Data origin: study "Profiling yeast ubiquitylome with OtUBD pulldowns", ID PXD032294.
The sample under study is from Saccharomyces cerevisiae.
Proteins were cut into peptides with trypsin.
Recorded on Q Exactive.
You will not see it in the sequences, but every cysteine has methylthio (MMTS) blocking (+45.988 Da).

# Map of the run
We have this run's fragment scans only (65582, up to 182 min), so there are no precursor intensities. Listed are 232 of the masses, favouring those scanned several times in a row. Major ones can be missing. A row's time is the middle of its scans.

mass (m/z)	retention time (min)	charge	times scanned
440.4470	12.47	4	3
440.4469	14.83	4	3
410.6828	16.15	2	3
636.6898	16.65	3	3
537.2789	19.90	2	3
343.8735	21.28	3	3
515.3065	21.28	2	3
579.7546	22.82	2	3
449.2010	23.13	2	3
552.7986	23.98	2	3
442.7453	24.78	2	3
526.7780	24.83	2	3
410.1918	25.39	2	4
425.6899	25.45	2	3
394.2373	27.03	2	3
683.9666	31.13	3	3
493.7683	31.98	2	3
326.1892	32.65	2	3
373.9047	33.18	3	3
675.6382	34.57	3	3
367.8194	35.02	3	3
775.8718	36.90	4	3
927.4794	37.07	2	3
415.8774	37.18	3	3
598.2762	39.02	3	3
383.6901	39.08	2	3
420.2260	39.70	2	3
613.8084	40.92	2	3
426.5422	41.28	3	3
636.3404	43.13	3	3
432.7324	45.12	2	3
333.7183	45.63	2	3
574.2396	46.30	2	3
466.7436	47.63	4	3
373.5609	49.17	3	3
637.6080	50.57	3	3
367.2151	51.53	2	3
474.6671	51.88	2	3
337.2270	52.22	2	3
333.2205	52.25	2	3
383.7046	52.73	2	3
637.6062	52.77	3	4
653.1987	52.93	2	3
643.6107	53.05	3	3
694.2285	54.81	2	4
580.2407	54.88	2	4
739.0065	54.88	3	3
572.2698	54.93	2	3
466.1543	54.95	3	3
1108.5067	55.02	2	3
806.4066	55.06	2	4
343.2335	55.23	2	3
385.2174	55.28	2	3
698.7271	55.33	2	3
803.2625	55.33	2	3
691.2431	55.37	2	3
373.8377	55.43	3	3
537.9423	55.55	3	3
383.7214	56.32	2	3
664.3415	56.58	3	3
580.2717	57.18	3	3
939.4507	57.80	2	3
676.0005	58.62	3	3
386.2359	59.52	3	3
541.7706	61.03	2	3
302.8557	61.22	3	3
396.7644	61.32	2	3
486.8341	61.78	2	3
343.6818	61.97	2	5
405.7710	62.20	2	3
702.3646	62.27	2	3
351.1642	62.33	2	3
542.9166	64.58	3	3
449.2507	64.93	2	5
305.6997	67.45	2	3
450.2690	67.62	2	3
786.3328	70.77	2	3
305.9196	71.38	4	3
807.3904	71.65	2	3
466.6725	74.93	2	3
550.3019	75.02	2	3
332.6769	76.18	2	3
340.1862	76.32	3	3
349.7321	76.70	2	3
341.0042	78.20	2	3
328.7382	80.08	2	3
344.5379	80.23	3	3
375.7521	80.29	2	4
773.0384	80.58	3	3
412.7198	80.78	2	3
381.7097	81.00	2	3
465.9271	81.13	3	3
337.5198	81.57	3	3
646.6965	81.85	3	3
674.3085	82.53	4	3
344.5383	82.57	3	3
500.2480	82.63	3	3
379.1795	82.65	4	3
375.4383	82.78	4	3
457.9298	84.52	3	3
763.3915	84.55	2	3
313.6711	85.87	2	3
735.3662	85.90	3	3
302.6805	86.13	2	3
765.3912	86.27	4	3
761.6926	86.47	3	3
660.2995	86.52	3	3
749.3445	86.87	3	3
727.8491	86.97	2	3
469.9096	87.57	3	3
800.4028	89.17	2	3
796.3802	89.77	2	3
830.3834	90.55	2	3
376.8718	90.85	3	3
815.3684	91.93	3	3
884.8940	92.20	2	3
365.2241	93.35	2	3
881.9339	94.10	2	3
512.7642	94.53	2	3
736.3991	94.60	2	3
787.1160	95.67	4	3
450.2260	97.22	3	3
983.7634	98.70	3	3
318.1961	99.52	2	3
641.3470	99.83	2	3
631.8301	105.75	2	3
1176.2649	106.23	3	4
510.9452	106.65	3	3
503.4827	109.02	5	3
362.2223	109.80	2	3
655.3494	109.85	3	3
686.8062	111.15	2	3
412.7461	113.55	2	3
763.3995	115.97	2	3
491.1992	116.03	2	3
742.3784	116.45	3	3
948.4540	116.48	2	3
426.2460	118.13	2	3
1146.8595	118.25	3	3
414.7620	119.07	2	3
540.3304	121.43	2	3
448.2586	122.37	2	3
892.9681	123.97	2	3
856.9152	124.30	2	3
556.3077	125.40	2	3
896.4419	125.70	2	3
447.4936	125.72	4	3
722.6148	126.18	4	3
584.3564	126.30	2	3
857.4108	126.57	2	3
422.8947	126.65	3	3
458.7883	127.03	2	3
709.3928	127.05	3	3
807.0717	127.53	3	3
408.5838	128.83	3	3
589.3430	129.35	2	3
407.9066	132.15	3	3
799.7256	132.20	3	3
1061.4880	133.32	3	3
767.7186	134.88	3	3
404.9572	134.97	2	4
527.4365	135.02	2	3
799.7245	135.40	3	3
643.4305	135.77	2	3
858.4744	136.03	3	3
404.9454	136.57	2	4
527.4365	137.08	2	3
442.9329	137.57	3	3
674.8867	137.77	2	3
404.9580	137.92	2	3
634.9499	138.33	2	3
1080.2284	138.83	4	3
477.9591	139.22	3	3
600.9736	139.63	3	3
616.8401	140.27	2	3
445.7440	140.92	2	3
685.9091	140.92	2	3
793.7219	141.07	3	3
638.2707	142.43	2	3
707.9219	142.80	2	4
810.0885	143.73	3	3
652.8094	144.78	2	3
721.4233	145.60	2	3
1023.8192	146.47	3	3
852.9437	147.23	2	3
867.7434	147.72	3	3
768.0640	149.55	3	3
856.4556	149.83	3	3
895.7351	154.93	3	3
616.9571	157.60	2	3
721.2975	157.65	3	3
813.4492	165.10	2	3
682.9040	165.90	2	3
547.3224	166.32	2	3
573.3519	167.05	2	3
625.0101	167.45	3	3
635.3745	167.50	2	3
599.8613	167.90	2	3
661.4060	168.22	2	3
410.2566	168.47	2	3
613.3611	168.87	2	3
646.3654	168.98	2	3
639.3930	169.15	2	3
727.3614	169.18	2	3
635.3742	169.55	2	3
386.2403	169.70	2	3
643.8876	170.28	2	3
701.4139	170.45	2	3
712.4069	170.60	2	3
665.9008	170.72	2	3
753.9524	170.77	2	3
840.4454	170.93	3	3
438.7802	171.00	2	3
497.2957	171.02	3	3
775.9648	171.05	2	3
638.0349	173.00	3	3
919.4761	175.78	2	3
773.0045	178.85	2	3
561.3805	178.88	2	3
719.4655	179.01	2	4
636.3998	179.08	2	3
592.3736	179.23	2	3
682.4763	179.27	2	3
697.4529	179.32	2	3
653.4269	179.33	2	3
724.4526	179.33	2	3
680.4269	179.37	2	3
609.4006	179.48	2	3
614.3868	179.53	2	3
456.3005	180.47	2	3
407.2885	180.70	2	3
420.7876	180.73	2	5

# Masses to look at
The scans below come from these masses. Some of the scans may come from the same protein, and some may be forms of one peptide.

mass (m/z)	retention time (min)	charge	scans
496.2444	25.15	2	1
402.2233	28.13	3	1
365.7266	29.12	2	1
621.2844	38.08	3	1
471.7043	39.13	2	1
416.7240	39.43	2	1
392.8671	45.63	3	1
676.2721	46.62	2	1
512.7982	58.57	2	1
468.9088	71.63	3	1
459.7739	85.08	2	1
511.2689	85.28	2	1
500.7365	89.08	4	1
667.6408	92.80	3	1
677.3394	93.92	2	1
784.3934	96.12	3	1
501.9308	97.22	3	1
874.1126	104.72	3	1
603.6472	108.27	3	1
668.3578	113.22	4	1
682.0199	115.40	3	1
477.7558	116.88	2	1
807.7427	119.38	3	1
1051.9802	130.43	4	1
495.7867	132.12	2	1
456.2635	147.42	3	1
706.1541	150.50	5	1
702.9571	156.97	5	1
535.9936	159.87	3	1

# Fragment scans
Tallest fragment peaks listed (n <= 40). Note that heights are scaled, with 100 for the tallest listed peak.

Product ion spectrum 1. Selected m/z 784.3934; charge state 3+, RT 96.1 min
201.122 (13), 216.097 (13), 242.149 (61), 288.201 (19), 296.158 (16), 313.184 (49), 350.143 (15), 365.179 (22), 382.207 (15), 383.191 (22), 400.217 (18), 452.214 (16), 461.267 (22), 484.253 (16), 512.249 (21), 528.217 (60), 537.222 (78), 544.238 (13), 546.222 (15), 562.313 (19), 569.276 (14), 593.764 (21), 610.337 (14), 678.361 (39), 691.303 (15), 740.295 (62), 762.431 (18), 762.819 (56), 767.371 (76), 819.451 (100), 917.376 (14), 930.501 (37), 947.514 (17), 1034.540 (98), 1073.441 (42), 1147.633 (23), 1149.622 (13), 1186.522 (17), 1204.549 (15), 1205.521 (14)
What it could be:
- [-17.0265]-QHTGQSHSASSLLSQGSLTNLSK, probability 0.90
Fragment annotation: 461.267 [y4], 562.313 [y5], 762.431 [y7], 819.451 [y8], 947.514 [y9], 1034.540 [y10], 1147.633 [y11], 350.143 [b3], 917.376 [b9], 546.222 [b11(2+)], 1204.549 [b12], 930.501 [y9-17], 1073.441 [b11-18], 537.222 [b11-18(2+)], 1186.522 [b12-18], 593.764 [b12-18(2+)], 201.122 [int(SL)], 216.097 [int(QS)]

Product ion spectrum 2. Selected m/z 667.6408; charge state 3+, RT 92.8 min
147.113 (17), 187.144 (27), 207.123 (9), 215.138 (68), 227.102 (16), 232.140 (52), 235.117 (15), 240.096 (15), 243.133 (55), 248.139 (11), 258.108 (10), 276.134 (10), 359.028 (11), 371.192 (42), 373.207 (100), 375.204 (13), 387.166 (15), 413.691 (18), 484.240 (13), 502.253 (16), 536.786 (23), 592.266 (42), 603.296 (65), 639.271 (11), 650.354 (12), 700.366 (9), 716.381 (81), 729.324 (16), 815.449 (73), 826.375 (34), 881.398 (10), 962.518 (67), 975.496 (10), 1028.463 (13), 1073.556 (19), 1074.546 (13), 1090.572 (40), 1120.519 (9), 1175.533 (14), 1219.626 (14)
What it could be:
- LTDDGHLEFFPHSSAN[+0.9840]GR, probability 0.90
Fragment annotation: 232.140 [y2], 592.266 [y6], 729.324 [y7], 826.375 [y8], 413.691 [y8(2+)], 1120.519 [y10], 215.138 [b2], 639.271 [b6], 881.398 [b8], 1028.463 [b9], 1175.533 [b10], 187.144 [a2]

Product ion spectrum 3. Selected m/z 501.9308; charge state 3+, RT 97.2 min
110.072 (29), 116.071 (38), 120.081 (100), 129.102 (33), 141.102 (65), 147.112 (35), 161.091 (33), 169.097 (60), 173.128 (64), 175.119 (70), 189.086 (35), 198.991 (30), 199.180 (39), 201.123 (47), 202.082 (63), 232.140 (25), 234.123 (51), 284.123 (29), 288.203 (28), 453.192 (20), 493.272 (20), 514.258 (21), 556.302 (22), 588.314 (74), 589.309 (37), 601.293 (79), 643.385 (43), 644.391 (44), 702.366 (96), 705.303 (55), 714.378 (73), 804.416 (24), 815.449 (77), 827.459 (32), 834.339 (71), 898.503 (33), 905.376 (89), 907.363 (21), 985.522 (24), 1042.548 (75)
What it could be:
- LSNFGSALLSHTEK, probability 0.99
Fragment annotation: 147.112 [y1], 514.258 [y4], 601.293 [y5], 714.378 [y6], 827.459 [y7], 898.503 [y8], 985.522 [y9], 493.272 [y9(2+)], 1042.548 [y10], 201.123 [b2], 129.102 [y1-18], 173.128 [a2], 110.072 [immonium H], 120.081 [immonium F]

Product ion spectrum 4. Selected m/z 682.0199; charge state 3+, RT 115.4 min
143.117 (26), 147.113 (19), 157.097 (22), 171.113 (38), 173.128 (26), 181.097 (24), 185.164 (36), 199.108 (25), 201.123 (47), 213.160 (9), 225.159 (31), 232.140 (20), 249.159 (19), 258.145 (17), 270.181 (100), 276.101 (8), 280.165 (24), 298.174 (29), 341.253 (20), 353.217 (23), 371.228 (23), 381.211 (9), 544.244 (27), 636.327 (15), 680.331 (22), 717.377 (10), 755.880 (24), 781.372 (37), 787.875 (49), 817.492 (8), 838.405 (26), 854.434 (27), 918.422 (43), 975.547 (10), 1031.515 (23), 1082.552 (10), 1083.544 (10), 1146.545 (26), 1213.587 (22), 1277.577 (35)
What it could be:
- VGLVTPTVMDIHTSEM[+15.9949]GIK, probability 0.99
Fragment annotation: 147.113 [y1], 680.331 [y6], 781.372 [y7], 918.422 [y8], 1031.515 [y9], 1146.545 [y10], 1277.577 [y11], 787.875 [y14(2+)], 838.405 [y15(2+)], 157.097 [b2], 270.181 [b3], 854.434 [y8-64], 1082.552 [y10-64], 1213.587 [y11-64], 755.880 [y14-64(2+)], 717.377 [b14-18(2+)], 143.117 [int(GL-28)], 171.113 [int(GL)], 173.128 [int(VT-28)], 181.097 [int(TP-18)], 185.164 [int(LV-28)], 199.108 [int(TP)], 201.123 [int(VT)], 213.160 [int(LV)], 280.165 [int(VTP-18)], 298.174 [int(VTP)], 371.228 [int(GLVT)], 544.244 [int(PTVMD)]

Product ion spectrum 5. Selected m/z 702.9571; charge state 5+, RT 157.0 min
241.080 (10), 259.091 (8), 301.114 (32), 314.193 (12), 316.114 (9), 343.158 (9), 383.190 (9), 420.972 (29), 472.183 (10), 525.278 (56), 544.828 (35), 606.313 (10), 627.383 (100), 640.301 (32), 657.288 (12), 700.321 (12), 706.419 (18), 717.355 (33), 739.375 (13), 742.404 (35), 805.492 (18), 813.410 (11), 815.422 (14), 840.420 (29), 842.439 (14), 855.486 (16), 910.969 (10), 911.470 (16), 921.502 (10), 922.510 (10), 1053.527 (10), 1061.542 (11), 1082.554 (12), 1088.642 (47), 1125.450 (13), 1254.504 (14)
What it could be:
- VINDAFGIEEGLMTTVHSLTATQK[+114.0429]TVDGPSHK, probability 0.40
Fragment annotation: 525.278 [y5], 640.301 [y6], 739.375 [y7], 840.420 [y8], 1082.554 [y9], 842.439 [y15(2+)], 910.969 [y16(2+)], 1061.542 [y19(2+)], 717.355 [b7], 700.321 [b7-17], 813.410 [b8-17], 301.114 [int(NDA)], 316.114 [int(EEG)], 343.158 [int(IND)], 911.470 [y16(2+) M+1]

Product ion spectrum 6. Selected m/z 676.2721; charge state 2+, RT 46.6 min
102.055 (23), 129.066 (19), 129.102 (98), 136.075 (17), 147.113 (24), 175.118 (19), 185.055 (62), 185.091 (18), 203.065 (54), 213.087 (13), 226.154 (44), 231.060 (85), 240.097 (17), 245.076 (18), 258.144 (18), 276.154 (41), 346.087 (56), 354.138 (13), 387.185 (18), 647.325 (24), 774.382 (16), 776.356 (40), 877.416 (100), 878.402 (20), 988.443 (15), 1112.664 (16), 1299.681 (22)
What it could be:
- DDDETEELEEK, probability 0.99
Fragment annotation: 147.113 [y1], 276.154 [y2], 647.325 [y5], 776.356 [y6], 877.416 [y7], 231.060 [b2], 346.087 [b3], 129.102 [y1-18], 258.144 [y2-18], 387.185 [y3-18], 988.443 [y8-18], 203.065 [a2], 245.076 [int(DE)], 102.055 [immonium E]

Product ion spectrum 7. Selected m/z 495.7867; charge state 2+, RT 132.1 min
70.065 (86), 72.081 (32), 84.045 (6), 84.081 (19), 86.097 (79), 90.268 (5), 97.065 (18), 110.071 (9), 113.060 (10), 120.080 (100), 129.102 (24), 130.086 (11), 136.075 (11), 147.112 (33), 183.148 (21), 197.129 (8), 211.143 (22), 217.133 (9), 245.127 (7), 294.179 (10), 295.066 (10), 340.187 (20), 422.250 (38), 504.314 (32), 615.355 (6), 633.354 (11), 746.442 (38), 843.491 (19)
What it could be:
- FPLEPIFK, probability 0.99
Fragment annotation: 147.112 [y1], 294.179 [y2], 504.314 [y4], 633.354 [y5], 746.442 [y6], 843.491 [y7], 422.250 [y7(2+)], 245.127 [b2], 129.102 [y1-18], 130.086 [y1-17], 217.133 [a2], 183.148 [int(PL-28)], 211.143 [int(PL)], 340.187 [int(PLE)], 70.065 [immonium P], 84.045 [immonium E-18], 84.081 [immonium K-17], 86.097 [immonium L/I], 120.080 [immonium F]

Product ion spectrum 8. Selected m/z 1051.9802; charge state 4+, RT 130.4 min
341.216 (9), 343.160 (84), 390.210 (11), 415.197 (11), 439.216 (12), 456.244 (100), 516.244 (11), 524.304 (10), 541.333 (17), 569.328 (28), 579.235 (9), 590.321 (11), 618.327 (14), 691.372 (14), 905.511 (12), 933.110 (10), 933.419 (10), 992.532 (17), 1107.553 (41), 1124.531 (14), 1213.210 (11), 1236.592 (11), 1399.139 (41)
What it could be:
- LLNDIMETSFNEPNDSHINSMSSYNDKDSTLTSISQR selected as M+1, probability 0.40
- LLNDIMETSFN[+0.9840]EPNDSHINSMSSYNDKDSTLTSISQR, probability 0.25
- LLNDIMETSFNEPNDSHINSMSSYN[+0.9840]DKDSTLTSISQR, probability 0.10
- LLNDIMETSFNEPNDSHIN[+0.9840]SMSSYNDKDSTLTSISQR, probability 0.05
Fragment annotation for the first candidate: 390.210 [y3], 590.321 [y5], 691.372 [y6], 905.511 [y8], 992.532 [y9], 1107.553 [y10], 618.327 [y11(2+)], 1399.139 [y25(2+)], 933.110 [y25(3+)], 341.216 [b3], 456.244 [b4], 569.328 [b5], 439.216 [b4-17], 541.333 [a5], 343.160 [int(LND)]

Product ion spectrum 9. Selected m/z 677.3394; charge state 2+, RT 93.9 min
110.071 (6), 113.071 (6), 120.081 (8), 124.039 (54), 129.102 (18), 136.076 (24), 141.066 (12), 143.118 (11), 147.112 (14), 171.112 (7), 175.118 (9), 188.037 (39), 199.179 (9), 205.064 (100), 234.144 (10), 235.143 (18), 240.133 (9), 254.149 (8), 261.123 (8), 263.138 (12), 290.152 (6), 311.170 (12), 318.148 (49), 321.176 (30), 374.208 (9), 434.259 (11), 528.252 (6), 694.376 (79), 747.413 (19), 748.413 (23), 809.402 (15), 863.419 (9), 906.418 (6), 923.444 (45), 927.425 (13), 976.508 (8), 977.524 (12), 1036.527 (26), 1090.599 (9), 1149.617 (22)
What it could be:
- GM[+15.9949]LLNDPYLSSK, probability 0.99
Fragment annotation: 147.112 [y1], 234.144 [y2], 321.176 [y3], 434.259 [y4], 694.376 [y6], 809.402 [y7], 923.444 [y8], 1036.527 [y9], 1149.617 [y10], 205.064 [b2], 318.148 [b3], 129.102 [y1-18], 906.418 [y8-17], 141.066 [b2-64], 254.149 [b3-64], 528.252 [b5-17], 290.152 [a3], 261.123 [int(PY)], 374.208 [int(M[+15.9949]LL)], 136.076 [immonium Y]

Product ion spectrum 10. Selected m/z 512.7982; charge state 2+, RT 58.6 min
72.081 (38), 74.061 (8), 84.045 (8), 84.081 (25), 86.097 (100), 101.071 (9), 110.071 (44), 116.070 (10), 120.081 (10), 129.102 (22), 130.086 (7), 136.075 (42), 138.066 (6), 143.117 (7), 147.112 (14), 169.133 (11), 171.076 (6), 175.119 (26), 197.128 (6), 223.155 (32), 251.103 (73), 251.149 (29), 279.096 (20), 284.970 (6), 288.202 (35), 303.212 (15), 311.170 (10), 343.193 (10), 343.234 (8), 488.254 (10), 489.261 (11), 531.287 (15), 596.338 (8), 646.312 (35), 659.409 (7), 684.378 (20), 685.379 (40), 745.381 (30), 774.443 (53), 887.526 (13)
What it could be:
- HLSAITLNR, probability 0.90
Fragment annotation: 175.119 [y1], 774.443 [y7], 887.526 [y8], 251.149 [b2], 223.155 [a2], 74.061 [immonium T], 86.097 [immonium L/I], 110.071 [immonium H]

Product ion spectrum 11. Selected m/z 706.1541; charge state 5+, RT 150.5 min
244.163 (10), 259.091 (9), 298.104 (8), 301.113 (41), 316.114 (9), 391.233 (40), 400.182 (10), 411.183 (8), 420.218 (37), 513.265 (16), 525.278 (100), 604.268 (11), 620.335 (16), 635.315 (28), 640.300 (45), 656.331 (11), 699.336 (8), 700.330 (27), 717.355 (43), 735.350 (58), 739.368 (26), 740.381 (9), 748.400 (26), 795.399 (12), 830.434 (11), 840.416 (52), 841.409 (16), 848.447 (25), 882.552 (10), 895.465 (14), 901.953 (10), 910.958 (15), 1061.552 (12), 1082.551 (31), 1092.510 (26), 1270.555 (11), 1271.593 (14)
What it could be:
- VINDAFGIEEGLM[+15.9949]TTVHSLTATQK[+114.0317]TVDGPSHK, probability 0.40
Fragment annotation: 525.278 [y5], 640.300 [y6], 739.368 [y7], 840.416 [y8], 1082.551 [y9], 656.331 [y11(2+)], 910.958 [y16(2+)], 1061.552 [y19(2+)], 513.265 [b5], 717.355 [b7], 830.434 [b8], 901.953 [y16-18(2+)], 699.336 [b7-18], 700.330 [b7-17], 259.091 [int(EE)], 298.104 [int(EEG-18)], 301.113 [int(NDA)], 316.114 [int(EEG)]

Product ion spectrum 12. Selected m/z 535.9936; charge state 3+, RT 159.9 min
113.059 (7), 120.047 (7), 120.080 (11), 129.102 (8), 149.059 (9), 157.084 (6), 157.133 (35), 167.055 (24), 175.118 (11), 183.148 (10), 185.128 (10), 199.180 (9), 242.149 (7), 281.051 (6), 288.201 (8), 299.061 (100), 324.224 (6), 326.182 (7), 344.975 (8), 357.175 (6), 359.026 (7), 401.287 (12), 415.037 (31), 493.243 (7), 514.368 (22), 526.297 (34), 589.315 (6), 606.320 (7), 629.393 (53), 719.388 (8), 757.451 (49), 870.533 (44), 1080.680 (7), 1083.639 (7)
What it could be:
- ALLNNPLIQDIIIR, probability 0.99
Fragment annotation: 175.118 [y1], 288.201 [y2], 401.287 [y3], 514.368 [y4], 629.393 [y5], 757.451 [y6], 870.533 [y7], 1080.680 [y9], 185.128 [b2], 526.297 [b5], 606.320 [b6-17], 157.133 [a2], 242.149 [int(IQ)], 324.224 [int(PLI)], 357.175 [int(IQD)]

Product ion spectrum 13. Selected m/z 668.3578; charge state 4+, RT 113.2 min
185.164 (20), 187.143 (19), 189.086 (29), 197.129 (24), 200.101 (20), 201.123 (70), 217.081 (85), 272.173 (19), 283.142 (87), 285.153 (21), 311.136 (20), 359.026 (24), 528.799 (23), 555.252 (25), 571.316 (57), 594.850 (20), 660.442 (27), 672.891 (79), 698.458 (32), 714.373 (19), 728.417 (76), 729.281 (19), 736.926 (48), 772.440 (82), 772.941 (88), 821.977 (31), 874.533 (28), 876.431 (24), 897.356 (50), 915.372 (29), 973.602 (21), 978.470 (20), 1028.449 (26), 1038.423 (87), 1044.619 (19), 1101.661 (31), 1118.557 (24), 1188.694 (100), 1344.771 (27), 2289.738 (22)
What it could be:
- YFSESDSVLVAQGVSGAVVDKGSIKK, probability 0.90
Fragment annotation: 660.442 [y6], 874.533 [y8], 973.602 [y9], 1101.661 [y11], 1188.694 [y12], 594.850 [y12(2+)], 1344.771 [y14], 672.891 [y14(2+)], 736.926 [y15(2+)], 772.440 [y16(2+)], 821.977 [y17(2+)], 311.136 [b2], 729.281 [b6], 915.372 [b8], 1028.449 [b9], 728.417 [y15-17(2+)], 897.356 [b8-18], 283.142 [a2], 189.086 [int(SE-28)], 200.101 [int(AQ)], 201.123 [int(SI)], 217.081 [int(SE)], 285.153 [int(QGV)], 772.941 [y16(2+) M+1]

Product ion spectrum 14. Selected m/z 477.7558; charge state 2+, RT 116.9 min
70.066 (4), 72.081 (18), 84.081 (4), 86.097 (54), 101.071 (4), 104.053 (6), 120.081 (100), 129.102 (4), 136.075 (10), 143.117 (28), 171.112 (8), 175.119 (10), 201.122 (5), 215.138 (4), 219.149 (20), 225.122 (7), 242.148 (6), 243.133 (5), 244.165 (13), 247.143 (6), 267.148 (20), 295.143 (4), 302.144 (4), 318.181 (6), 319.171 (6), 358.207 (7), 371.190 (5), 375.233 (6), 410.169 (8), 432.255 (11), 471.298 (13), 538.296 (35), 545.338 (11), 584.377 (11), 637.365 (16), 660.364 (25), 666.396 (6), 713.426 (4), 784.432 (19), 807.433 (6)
What it could be:
- FFDIISGR, probability 0.99
Fragment annotation: 175.119 [y1], 319.171 [y3], 432.255 [y4], 545.338 [y5], 660.364 [y6], 807.433 [y7], 295.143 [b2], 410.169 [b3], 302.144 [y3-17], 267.148 [a2], 201.122 [int(IS)], 86.097 [immonium L/I], 120.081 [immonium F]
Further peaks fit a co-eluting peptide: GIFVYLSR (2+, m/z 477.77): 171.112 [b2], 318.181 [b3], 375.233 [y3], 538.296 [y4], 637.365 [y5], 784.432 [y6]

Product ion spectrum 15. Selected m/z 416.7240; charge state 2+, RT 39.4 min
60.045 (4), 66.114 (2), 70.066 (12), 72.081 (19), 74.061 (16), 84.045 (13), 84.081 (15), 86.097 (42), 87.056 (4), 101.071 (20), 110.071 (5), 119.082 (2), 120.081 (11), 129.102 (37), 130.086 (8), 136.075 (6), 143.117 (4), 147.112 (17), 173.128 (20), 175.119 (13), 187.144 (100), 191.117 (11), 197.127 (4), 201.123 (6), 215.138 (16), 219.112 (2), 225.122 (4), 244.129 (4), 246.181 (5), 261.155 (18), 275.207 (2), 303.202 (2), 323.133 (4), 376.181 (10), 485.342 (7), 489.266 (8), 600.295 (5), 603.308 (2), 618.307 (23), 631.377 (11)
What it could be:
- TIEIDNK, probability 0.98
Fragment annotation: 147.112 [y1], 261.155 [y2], 376.181 [y3], 489.266 [y4], 618.307 [y5], 215.138 [b2], 129.102 [y1-18], 130.086 [y1-17], 244.129 [y2-17], 600.295 [y5-18], 197.127 [b2-18], 74.061 [a1], 187.144 [a2], 84.045 [immonium E-18], 84.081 [immonium K-17], 86.097 [immonium L/I], 87.056 [immonium N]

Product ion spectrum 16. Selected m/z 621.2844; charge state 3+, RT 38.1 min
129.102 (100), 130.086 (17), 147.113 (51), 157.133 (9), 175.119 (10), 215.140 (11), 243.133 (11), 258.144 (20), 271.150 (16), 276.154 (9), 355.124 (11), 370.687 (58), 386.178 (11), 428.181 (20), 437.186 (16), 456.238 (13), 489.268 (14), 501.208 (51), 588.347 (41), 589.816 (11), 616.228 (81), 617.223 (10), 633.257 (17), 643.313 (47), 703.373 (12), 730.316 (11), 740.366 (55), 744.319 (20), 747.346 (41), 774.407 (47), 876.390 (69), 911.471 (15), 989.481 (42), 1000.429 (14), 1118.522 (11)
What it could be:
- NRDDDKELEEENVEK, probability 0.99
Fragment annotation: 147.113 [y1], 276.154 [y2], 489.268 [y4], 747.346 [y6], 876.390 [y7], 989.481 [y8], 1118.522 [y9], 271.150 [b2], 386.178 [b3], 501.208 [b4], 616.228 [b5], 744.319 [b6], 437.186 [b7(2+)], 129.102 [y1-18], 130.086 [y1-17], 258.144 [y2-18], 730.316 [y6-17], 428.181 [b7-18(2+)], 215.140 [int(EL-28)], 243.133 [int(EL)]

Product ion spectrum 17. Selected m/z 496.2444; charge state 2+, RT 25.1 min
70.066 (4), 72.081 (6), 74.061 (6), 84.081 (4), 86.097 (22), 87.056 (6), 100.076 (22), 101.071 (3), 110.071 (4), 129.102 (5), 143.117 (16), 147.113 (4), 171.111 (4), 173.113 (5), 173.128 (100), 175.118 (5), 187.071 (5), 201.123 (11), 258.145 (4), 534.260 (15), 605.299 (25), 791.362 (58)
What it could be:
- SIGEASTGNR, probability 0.99
Fragment annotation: 175.118 [y1], 534.260 [y5], 605.299 [y6], 791.362 [y8], 201.123 [b2], 258.145 [b3], 173.128 [a2], 143.117 [int(IG-28)], 171.111 [int(IG)], 187.071 [int(GE)], 74.061 [immonium T], 86.097 [immonium L/I], 87.056 [immonium N]

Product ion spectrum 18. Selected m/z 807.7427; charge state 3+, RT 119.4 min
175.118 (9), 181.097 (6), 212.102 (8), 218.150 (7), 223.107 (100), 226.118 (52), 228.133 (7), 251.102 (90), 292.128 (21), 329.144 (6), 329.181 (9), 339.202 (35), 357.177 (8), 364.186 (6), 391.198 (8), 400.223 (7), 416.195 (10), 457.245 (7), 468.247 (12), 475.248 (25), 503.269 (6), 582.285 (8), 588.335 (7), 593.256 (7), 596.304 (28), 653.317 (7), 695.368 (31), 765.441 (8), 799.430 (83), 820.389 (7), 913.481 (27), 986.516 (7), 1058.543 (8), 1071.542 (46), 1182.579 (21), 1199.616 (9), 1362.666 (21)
What it could be:
- SYIPQIEQVYQGTNPNIQEAK selected as M+1, probability 0.99
Fragment annotation: 218.150 [y2], 475.248 [y4], 588.335 [y5], 799.430 [y7], 400.223 [y7(2+)], 913.481 [y8], 457.245 [y8(2+)], 1071.542 [y10], 1199.616 [y11], 1362.666 [y12], 251.102 [b2], 364.186 [b3], 1058.543 [b9], 329.181 [y3-18], 1182.579 [y11-17], 223.107 [a2], 212.102 [int(NP)], 226.118 [int(PQ)], 228.133 [int(QV)], 292.128 [int(YQ)], 329.144 [int(QEA)], 339.202 [int(IPQ)], 357.177 [int(EQV)], 391.198 [int(QVY)], 468.247 [int(PQIE)], 582.285 [int(PNIQE)], 596.304 [int(PQIEQ)], 695.368 [int(PQIEQV)]

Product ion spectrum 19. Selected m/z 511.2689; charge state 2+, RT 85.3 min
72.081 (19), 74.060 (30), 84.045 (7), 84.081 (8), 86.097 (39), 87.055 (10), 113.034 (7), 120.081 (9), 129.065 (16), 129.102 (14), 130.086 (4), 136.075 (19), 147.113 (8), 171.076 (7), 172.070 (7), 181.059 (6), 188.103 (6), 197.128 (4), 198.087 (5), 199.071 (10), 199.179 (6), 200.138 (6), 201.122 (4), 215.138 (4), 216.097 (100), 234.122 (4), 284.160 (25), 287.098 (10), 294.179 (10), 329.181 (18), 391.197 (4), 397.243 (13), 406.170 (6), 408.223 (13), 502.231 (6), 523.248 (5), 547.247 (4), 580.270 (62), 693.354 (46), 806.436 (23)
What it could be:
- TNLLGDNFK, probability 0.99
Fragment annotation: 147.113 [y1], 294.179 [y2], 408.223 [y3], 523.248 [y4], 580.270 [y5], 693.354 [y6], 806.436 [y7], 216.097 [b2], 329.181 [b3], 129.102 [y1-18], 130.086 [y1-17], 391.197 [y3-17], 198.087 [b2-18], 199.071 [b2-17], 74.060 [a1], 188.103 [a2], 287.098 [int(GDN)], 84.081 [immonium K-17], 86.097 [immonium L/I], 87.055 [immonium N], 120.081 [immonium F]

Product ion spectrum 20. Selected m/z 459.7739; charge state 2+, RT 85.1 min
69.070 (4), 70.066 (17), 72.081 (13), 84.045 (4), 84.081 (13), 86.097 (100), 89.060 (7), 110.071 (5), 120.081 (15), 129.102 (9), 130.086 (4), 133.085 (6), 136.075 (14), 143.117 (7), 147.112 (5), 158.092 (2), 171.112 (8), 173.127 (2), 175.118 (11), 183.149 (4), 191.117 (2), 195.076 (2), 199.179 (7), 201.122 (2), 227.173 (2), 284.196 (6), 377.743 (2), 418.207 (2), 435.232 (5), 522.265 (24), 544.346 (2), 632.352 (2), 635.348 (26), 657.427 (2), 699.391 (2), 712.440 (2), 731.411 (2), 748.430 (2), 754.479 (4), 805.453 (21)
What it could be:
- IGIISPYR, probability 0.99
Fragment annotation: 175.118 [y1], 435.232 [y3], 522.265 [y4], 635.348 [y5], 748.430 [y6], 805.453 [y7], 171.112 [b2], 284.196 [b3], 158.092 [y1-17], 418.207 [y3-17], 731.411 [y6-17], 143.117 [a2], 173.127 [int(IS-28)], 199.179 [int(II-28)], 201.122 [int(IS)], 227.173 [int(II)], 70.066 [immonium P], 86.097 [immonium L/I], 136.075 [immonium Y]

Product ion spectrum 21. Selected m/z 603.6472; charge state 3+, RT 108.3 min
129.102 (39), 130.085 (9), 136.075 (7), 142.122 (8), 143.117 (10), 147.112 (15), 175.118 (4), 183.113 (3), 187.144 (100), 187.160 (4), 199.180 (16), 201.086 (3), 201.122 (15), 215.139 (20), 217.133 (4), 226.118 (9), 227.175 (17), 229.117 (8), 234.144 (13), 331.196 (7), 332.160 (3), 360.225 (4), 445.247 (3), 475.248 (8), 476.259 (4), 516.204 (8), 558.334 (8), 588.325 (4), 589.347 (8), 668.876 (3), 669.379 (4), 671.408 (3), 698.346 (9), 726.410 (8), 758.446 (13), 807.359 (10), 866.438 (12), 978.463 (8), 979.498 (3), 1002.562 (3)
What it could be:
- DREDYKPFSIIVGNR, probability 0.90
Fragment annotation: 175.118 [y1], 445.247 [y4], 558.334 [y5], 671.408 [y6], 758.446 [y7], 1002.562 [y9], 516.204 [b4], 807.359 [b6], 136.075 [immonium Y]

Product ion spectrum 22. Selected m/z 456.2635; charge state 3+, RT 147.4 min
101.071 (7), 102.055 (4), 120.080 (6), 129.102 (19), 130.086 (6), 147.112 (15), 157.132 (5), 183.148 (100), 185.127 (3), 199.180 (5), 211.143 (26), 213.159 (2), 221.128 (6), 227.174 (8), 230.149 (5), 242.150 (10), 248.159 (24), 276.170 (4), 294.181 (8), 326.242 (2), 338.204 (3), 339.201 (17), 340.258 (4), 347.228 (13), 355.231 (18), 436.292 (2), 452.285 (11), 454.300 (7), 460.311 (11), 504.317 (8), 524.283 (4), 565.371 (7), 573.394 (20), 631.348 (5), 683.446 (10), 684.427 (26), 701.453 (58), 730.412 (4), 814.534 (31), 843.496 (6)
Against scan 7, this peptide measures about 376.21 Da heavier. Recurring here: scan 7's y1, y2, y4 and y7.
What it could be:
- TFKFPLEPIFK, probability 0.90
Fragment annotation: 147.112 [y1], 294.181 [y2], 504.317 [y4], 843.496 [y7], 524.283 [b4], 129.102 [y1-18], 130.086 [y1-17], 276.170 [y2-18], 221.128 [a2], 102.055 [immonium E], 120.080 [immonium F]

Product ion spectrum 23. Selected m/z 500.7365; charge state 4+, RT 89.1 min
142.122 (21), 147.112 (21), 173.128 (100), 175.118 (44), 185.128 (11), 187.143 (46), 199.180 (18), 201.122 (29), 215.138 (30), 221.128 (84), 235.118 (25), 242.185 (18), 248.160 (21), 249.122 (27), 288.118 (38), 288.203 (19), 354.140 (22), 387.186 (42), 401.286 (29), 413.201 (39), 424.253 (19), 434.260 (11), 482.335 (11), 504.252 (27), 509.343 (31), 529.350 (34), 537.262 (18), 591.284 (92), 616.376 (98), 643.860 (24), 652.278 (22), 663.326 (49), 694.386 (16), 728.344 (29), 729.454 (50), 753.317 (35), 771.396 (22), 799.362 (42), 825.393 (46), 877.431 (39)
Compared with scan 2, this peptide measures about 0.98 Da lighter. Shared peaks include that scan's b2. Shifted by that mass, divided by the ion's charge: scan 2's y6 to 591.284, y7 to 728.344, y8 to 825.393, y8(2+) to 413.201.
What it could be:
- LTDDGHLEFFPHSSANGR, probability 0.90
Fragment annotation: 175.118 [y1], 504.252 [y5], 591.284 [y6], 728.344 [y7], 825.393 [y8], 413.201 [y8(2+)], 215.138 [b2], 187.143 [a2]

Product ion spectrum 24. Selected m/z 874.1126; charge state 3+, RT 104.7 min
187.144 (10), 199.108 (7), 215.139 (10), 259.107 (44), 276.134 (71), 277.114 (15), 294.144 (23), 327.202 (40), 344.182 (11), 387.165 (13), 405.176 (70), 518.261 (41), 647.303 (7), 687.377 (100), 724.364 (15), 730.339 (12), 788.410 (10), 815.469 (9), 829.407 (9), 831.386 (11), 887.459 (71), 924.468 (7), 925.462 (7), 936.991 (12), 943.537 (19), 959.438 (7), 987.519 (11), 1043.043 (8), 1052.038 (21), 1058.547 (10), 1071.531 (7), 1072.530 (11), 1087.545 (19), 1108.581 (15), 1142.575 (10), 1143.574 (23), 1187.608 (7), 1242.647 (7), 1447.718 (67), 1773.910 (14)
What it could be:
- [+42.0106]-SFQIETVPTKPYEDQKPGTSGLR, probability 0.99
Fragment annotation: 687.377 [y7], 815.469 [y8], 943.537 [y9], 1187.608 [y11], 1447.718 [y13], 724.364 [y13(2+)], 788.410 [y14(2+)], 1773.910 [y16], 887.459 [y16(2+)], 936.991 [y17(2+)], 987.519 [y18(2+)], 1052.038 [y19(2+)], 1108.581 [y20(2+)], 405.176 [b3], 518.261 [b4], 647.303 [b5], 1043.043 [y19-18(2+)], 259.107 [b2-18], 387.165 [b3-18], 730.339 [b6-18], 829.407 [b7-18], 199.108 [int(PT)], 276.134 [int(FQ)], 327.202 [int(PTK)], 344.182 [int(IET)]

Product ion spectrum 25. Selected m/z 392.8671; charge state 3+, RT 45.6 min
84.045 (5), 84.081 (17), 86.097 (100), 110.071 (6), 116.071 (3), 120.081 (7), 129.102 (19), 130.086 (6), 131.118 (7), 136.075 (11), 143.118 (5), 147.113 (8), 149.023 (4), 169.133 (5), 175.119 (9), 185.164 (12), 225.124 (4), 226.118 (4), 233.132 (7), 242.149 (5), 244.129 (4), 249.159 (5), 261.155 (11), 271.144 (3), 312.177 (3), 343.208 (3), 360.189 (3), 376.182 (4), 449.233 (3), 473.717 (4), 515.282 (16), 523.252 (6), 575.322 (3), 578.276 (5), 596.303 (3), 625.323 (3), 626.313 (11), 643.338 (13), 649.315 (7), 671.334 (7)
What it could be:
- VIEWAEHHR, probability 0.98
Fragment annotation: 175.119 [y1], 312.177 [y2], 449.233 [y3], 225.124 [y3(2+)], 578.276 [y4], 649.315 [y5], 473.717 [y7-18(2+)], 185.164 [a2], 84.045 [immonium E-18], 86.097 [immonium L/I], 110.071 [immonium H]

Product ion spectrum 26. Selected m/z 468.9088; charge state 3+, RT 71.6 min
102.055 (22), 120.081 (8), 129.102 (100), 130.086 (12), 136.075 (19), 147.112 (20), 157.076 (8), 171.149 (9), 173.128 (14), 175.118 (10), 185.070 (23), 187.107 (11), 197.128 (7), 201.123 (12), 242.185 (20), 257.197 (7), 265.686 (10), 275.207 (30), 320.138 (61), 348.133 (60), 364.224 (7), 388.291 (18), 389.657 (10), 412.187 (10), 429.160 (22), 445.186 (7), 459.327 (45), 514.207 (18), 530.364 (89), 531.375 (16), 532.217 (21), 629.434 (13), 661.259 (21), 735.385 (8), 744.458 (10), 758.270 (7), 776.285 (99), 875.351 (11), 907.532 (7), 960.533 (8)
What it could be:
- EESWDEVAKALK, probability 0.70
Fragment annotation: 147.112 [y1], 459.327 [y4], 530.364 [y5], 265.686 [y5(2+)], 629.434 [y6], 129.102 [y1-18], 130.086 [y1-17], 242.185 [y2-18], 102.055 [a1]

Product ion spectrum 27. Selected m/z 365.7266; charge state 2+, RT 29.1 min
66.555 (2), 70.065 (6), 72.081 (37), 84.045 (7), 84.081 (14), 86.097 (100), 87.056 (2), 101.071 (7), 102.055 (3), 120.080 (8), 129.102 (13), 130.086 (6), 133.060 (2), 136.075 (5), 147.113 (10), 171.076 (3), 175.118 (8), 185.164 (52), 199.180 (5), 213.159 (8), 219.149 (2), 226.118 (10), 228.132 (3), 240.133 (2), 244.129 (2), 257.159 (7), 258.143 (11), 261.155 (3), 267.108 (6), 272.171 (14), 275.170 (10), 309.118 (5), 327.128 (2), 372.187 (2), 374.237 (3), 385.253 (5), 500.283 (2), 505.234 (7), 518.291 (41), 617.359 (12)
What it could be:
- LVGSVQK, probability 0.99
Fragment annotation: 147.113 [y1], 275.170 [y2], 374.237 [y3], 518.291 [y5], 617.359 [y6], 213.159 [b2], 129.102 [y1-18], 130.086 [y1-17], 257.159 [y2-18], 258.143 [y2-17], 500.283 [y5-18], 185.164 [a2], 226.118 [int(VGS-18)], 228.132 [int(VQ)], 244.129 [int(VGS)], 372.187 [int(GSVQ)], 72.081 [immonium V], 84.045 [immonium Q-17], 84.081 [immonium K-17], 86.097 [immonium L/I], 101.071 [immonium Q]

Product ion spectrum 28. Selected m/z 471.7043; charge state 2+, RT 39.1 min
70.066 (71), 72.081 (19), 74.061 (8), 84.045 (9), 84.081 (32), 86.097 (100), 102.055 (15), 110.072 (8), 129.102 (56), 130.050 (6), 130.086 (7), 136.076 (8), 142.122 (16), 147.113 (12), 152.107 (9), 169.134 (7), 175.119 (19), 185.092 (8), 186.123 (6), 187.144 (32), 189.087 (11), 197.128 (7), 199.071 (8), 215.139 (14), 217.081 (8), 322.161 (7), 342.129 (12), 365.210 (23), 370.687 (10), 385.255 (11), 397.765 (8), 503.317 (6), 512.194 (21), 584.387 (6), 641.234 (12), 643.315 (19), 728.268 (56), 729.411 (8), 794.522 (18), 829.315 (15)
What it could be:
- LTSECTSR, probability 0.99
Fragment annotation: 175.119 [y1], 512.194 [y4], 641.234 [y5], 728.268 [y6], 829.315 [y7], 215.139 [b2], 197.128 [b2-18], 187.144 [a2], 74.061 [immonium T], 84.045 [immonium E-18], 86.097 [immonium L/I], 102.055 [immonium E]

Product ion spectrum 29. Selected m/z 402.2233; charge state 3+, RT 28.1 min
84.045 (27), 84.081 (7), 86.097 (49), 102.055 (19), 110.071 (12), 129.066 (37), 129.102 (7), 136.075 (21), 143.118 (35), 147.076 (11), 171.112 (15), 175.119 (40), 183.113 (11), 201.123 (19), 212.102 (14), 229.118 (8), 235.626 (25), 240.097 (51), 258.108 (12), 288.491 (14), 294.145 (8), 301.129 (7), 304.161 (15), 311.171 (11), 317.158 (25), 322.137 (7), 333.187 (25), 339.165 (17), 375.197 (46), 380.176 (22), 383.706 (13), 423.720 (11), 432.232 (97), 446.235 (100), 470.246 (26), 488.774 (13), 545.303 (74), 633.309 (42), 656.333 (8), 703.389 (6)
What it could be:
- EVIPHRNPSR, probability 0.90
Fragment annotation: 175.119 [y1], 383.706 [y6(2+)], 432.232 [y7(2+)], 288.491 [y7(3+)], 488.774 [y8(2+)], 229.118 [b2], 423.720 [y7-17(2+)], 102.055 [a1], 201.123 [a2], 84.045 [immonium E-18], 86.097 [immonium L/I], 110.071 [immonium H]

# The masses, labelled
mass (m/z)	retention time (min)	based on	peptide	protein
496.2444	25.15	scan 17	SIGEASTGNR	BNI1
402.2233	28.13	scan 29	EVIPHRNPSR	TOS7
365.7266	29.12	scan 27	LVGSVQK	YPR147C
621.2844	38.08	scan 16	NRDDDKELEEENVEK	BUD14
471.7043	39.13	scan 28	LTSECTSR	PSE1
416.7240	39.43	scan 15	TIEIDNK	RSR1
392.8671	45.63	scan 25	VIEWAEHHR	SKP1
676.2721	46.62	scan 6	DDDETEELEEK	TOS7
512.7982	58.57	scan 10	HLSAITLNR	DFG16
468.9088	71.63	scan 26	EESWDEVAKALK (uncertain)	HIR3, if the peptide is right
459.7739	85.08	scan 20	IGIISPYR	SEN1
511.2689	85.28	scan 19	TNLLGDNFK	TOS7
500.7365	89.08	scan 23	LTDDGHLEFFPHSSANGR	CDC33
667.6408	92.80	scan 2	LTDDGHLEFFPHSSAN[+0.9840]GR	CDC33
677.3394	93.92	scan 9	GM[+15.9949]LLNDPYLSSK	TOS7
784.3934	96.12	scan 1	[-17.0265]-QHTGQSHSASSLLSQGSLTNLSK	BNI1
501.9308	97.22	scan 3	LSNFGSALLSHTEK	MPS1
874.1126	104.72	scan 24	[+42.0106]-SFQIETVPTKPYEDQKPGTSGLR	PGM2
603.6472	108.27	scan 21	DREDYKPFSIIVGNR	SEN1
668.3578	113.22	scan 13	YFSESDSVLVAQGVSGAVVDKGSIKK	IMD3 (or a close relative)
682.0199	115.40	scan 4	VGLVTPTVMDIHTSEM[+15.9949]GIK	YPR147C
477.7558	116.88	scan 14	FFDIISGR	SEN1
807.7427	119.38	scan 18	SYIPQIEQVYQGTNPNIQEAK selected as M+1	SEN1
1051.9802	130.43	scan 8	LLNDIMETSFNEPNDSHINSMSSYNDKDSTLTSISQR selected as M+1 (only a guess)	TOS7, if the peptide is right
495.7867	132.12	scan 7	FPLEPIFK	SEN1
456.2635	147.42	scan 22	TFKFPLEPIFK	SEN1
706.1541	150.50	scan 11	VINDAFGIEEGLM[+15.9949]TTVHSLTATQK[+114.0317]TVDGPSHK (only a guess)	TDH3, if the peptide is right
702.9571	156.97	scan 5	VINDAFGIEEGLMTTVHSLTATQK[+114.0429]TVDGPSHK (only a guess)	TDH3, if the peptide is right
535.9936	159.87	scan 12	ALLNNPLIQDIIIR	SEN1

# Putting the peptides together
- Scans 1 and 17: 2 peptides of Protein BNI1 (BNI1, P41832). These scans cover residues 141-163 and 1940-1949 of its 1953 residues.
- Scans 4 and 27: 2 peptides of Lipid droplet-associated triacylglycerol lipase (YPR147C, Q06522). These scans cover residues 124-149 of its 304 residues.
- Scans 6, 9, 19 and 29: 4 peptides of Uncharacterized membrane protein TOS7 (TOS7, Q08157). These scans cover residues 192-214, 234-242 and 366-375 of its 551 residues. Scan 8 may belong here too.
- Scans 7, 12, 14, 18, 20, 21 and 22: 7 peptides of Helicase SEN1 (SEN1, Q00416). These scans cover residues 40-60, 331-341, 511-524, 1174-1188, 1699-1706 and 1746-1753 of its 2231 residues.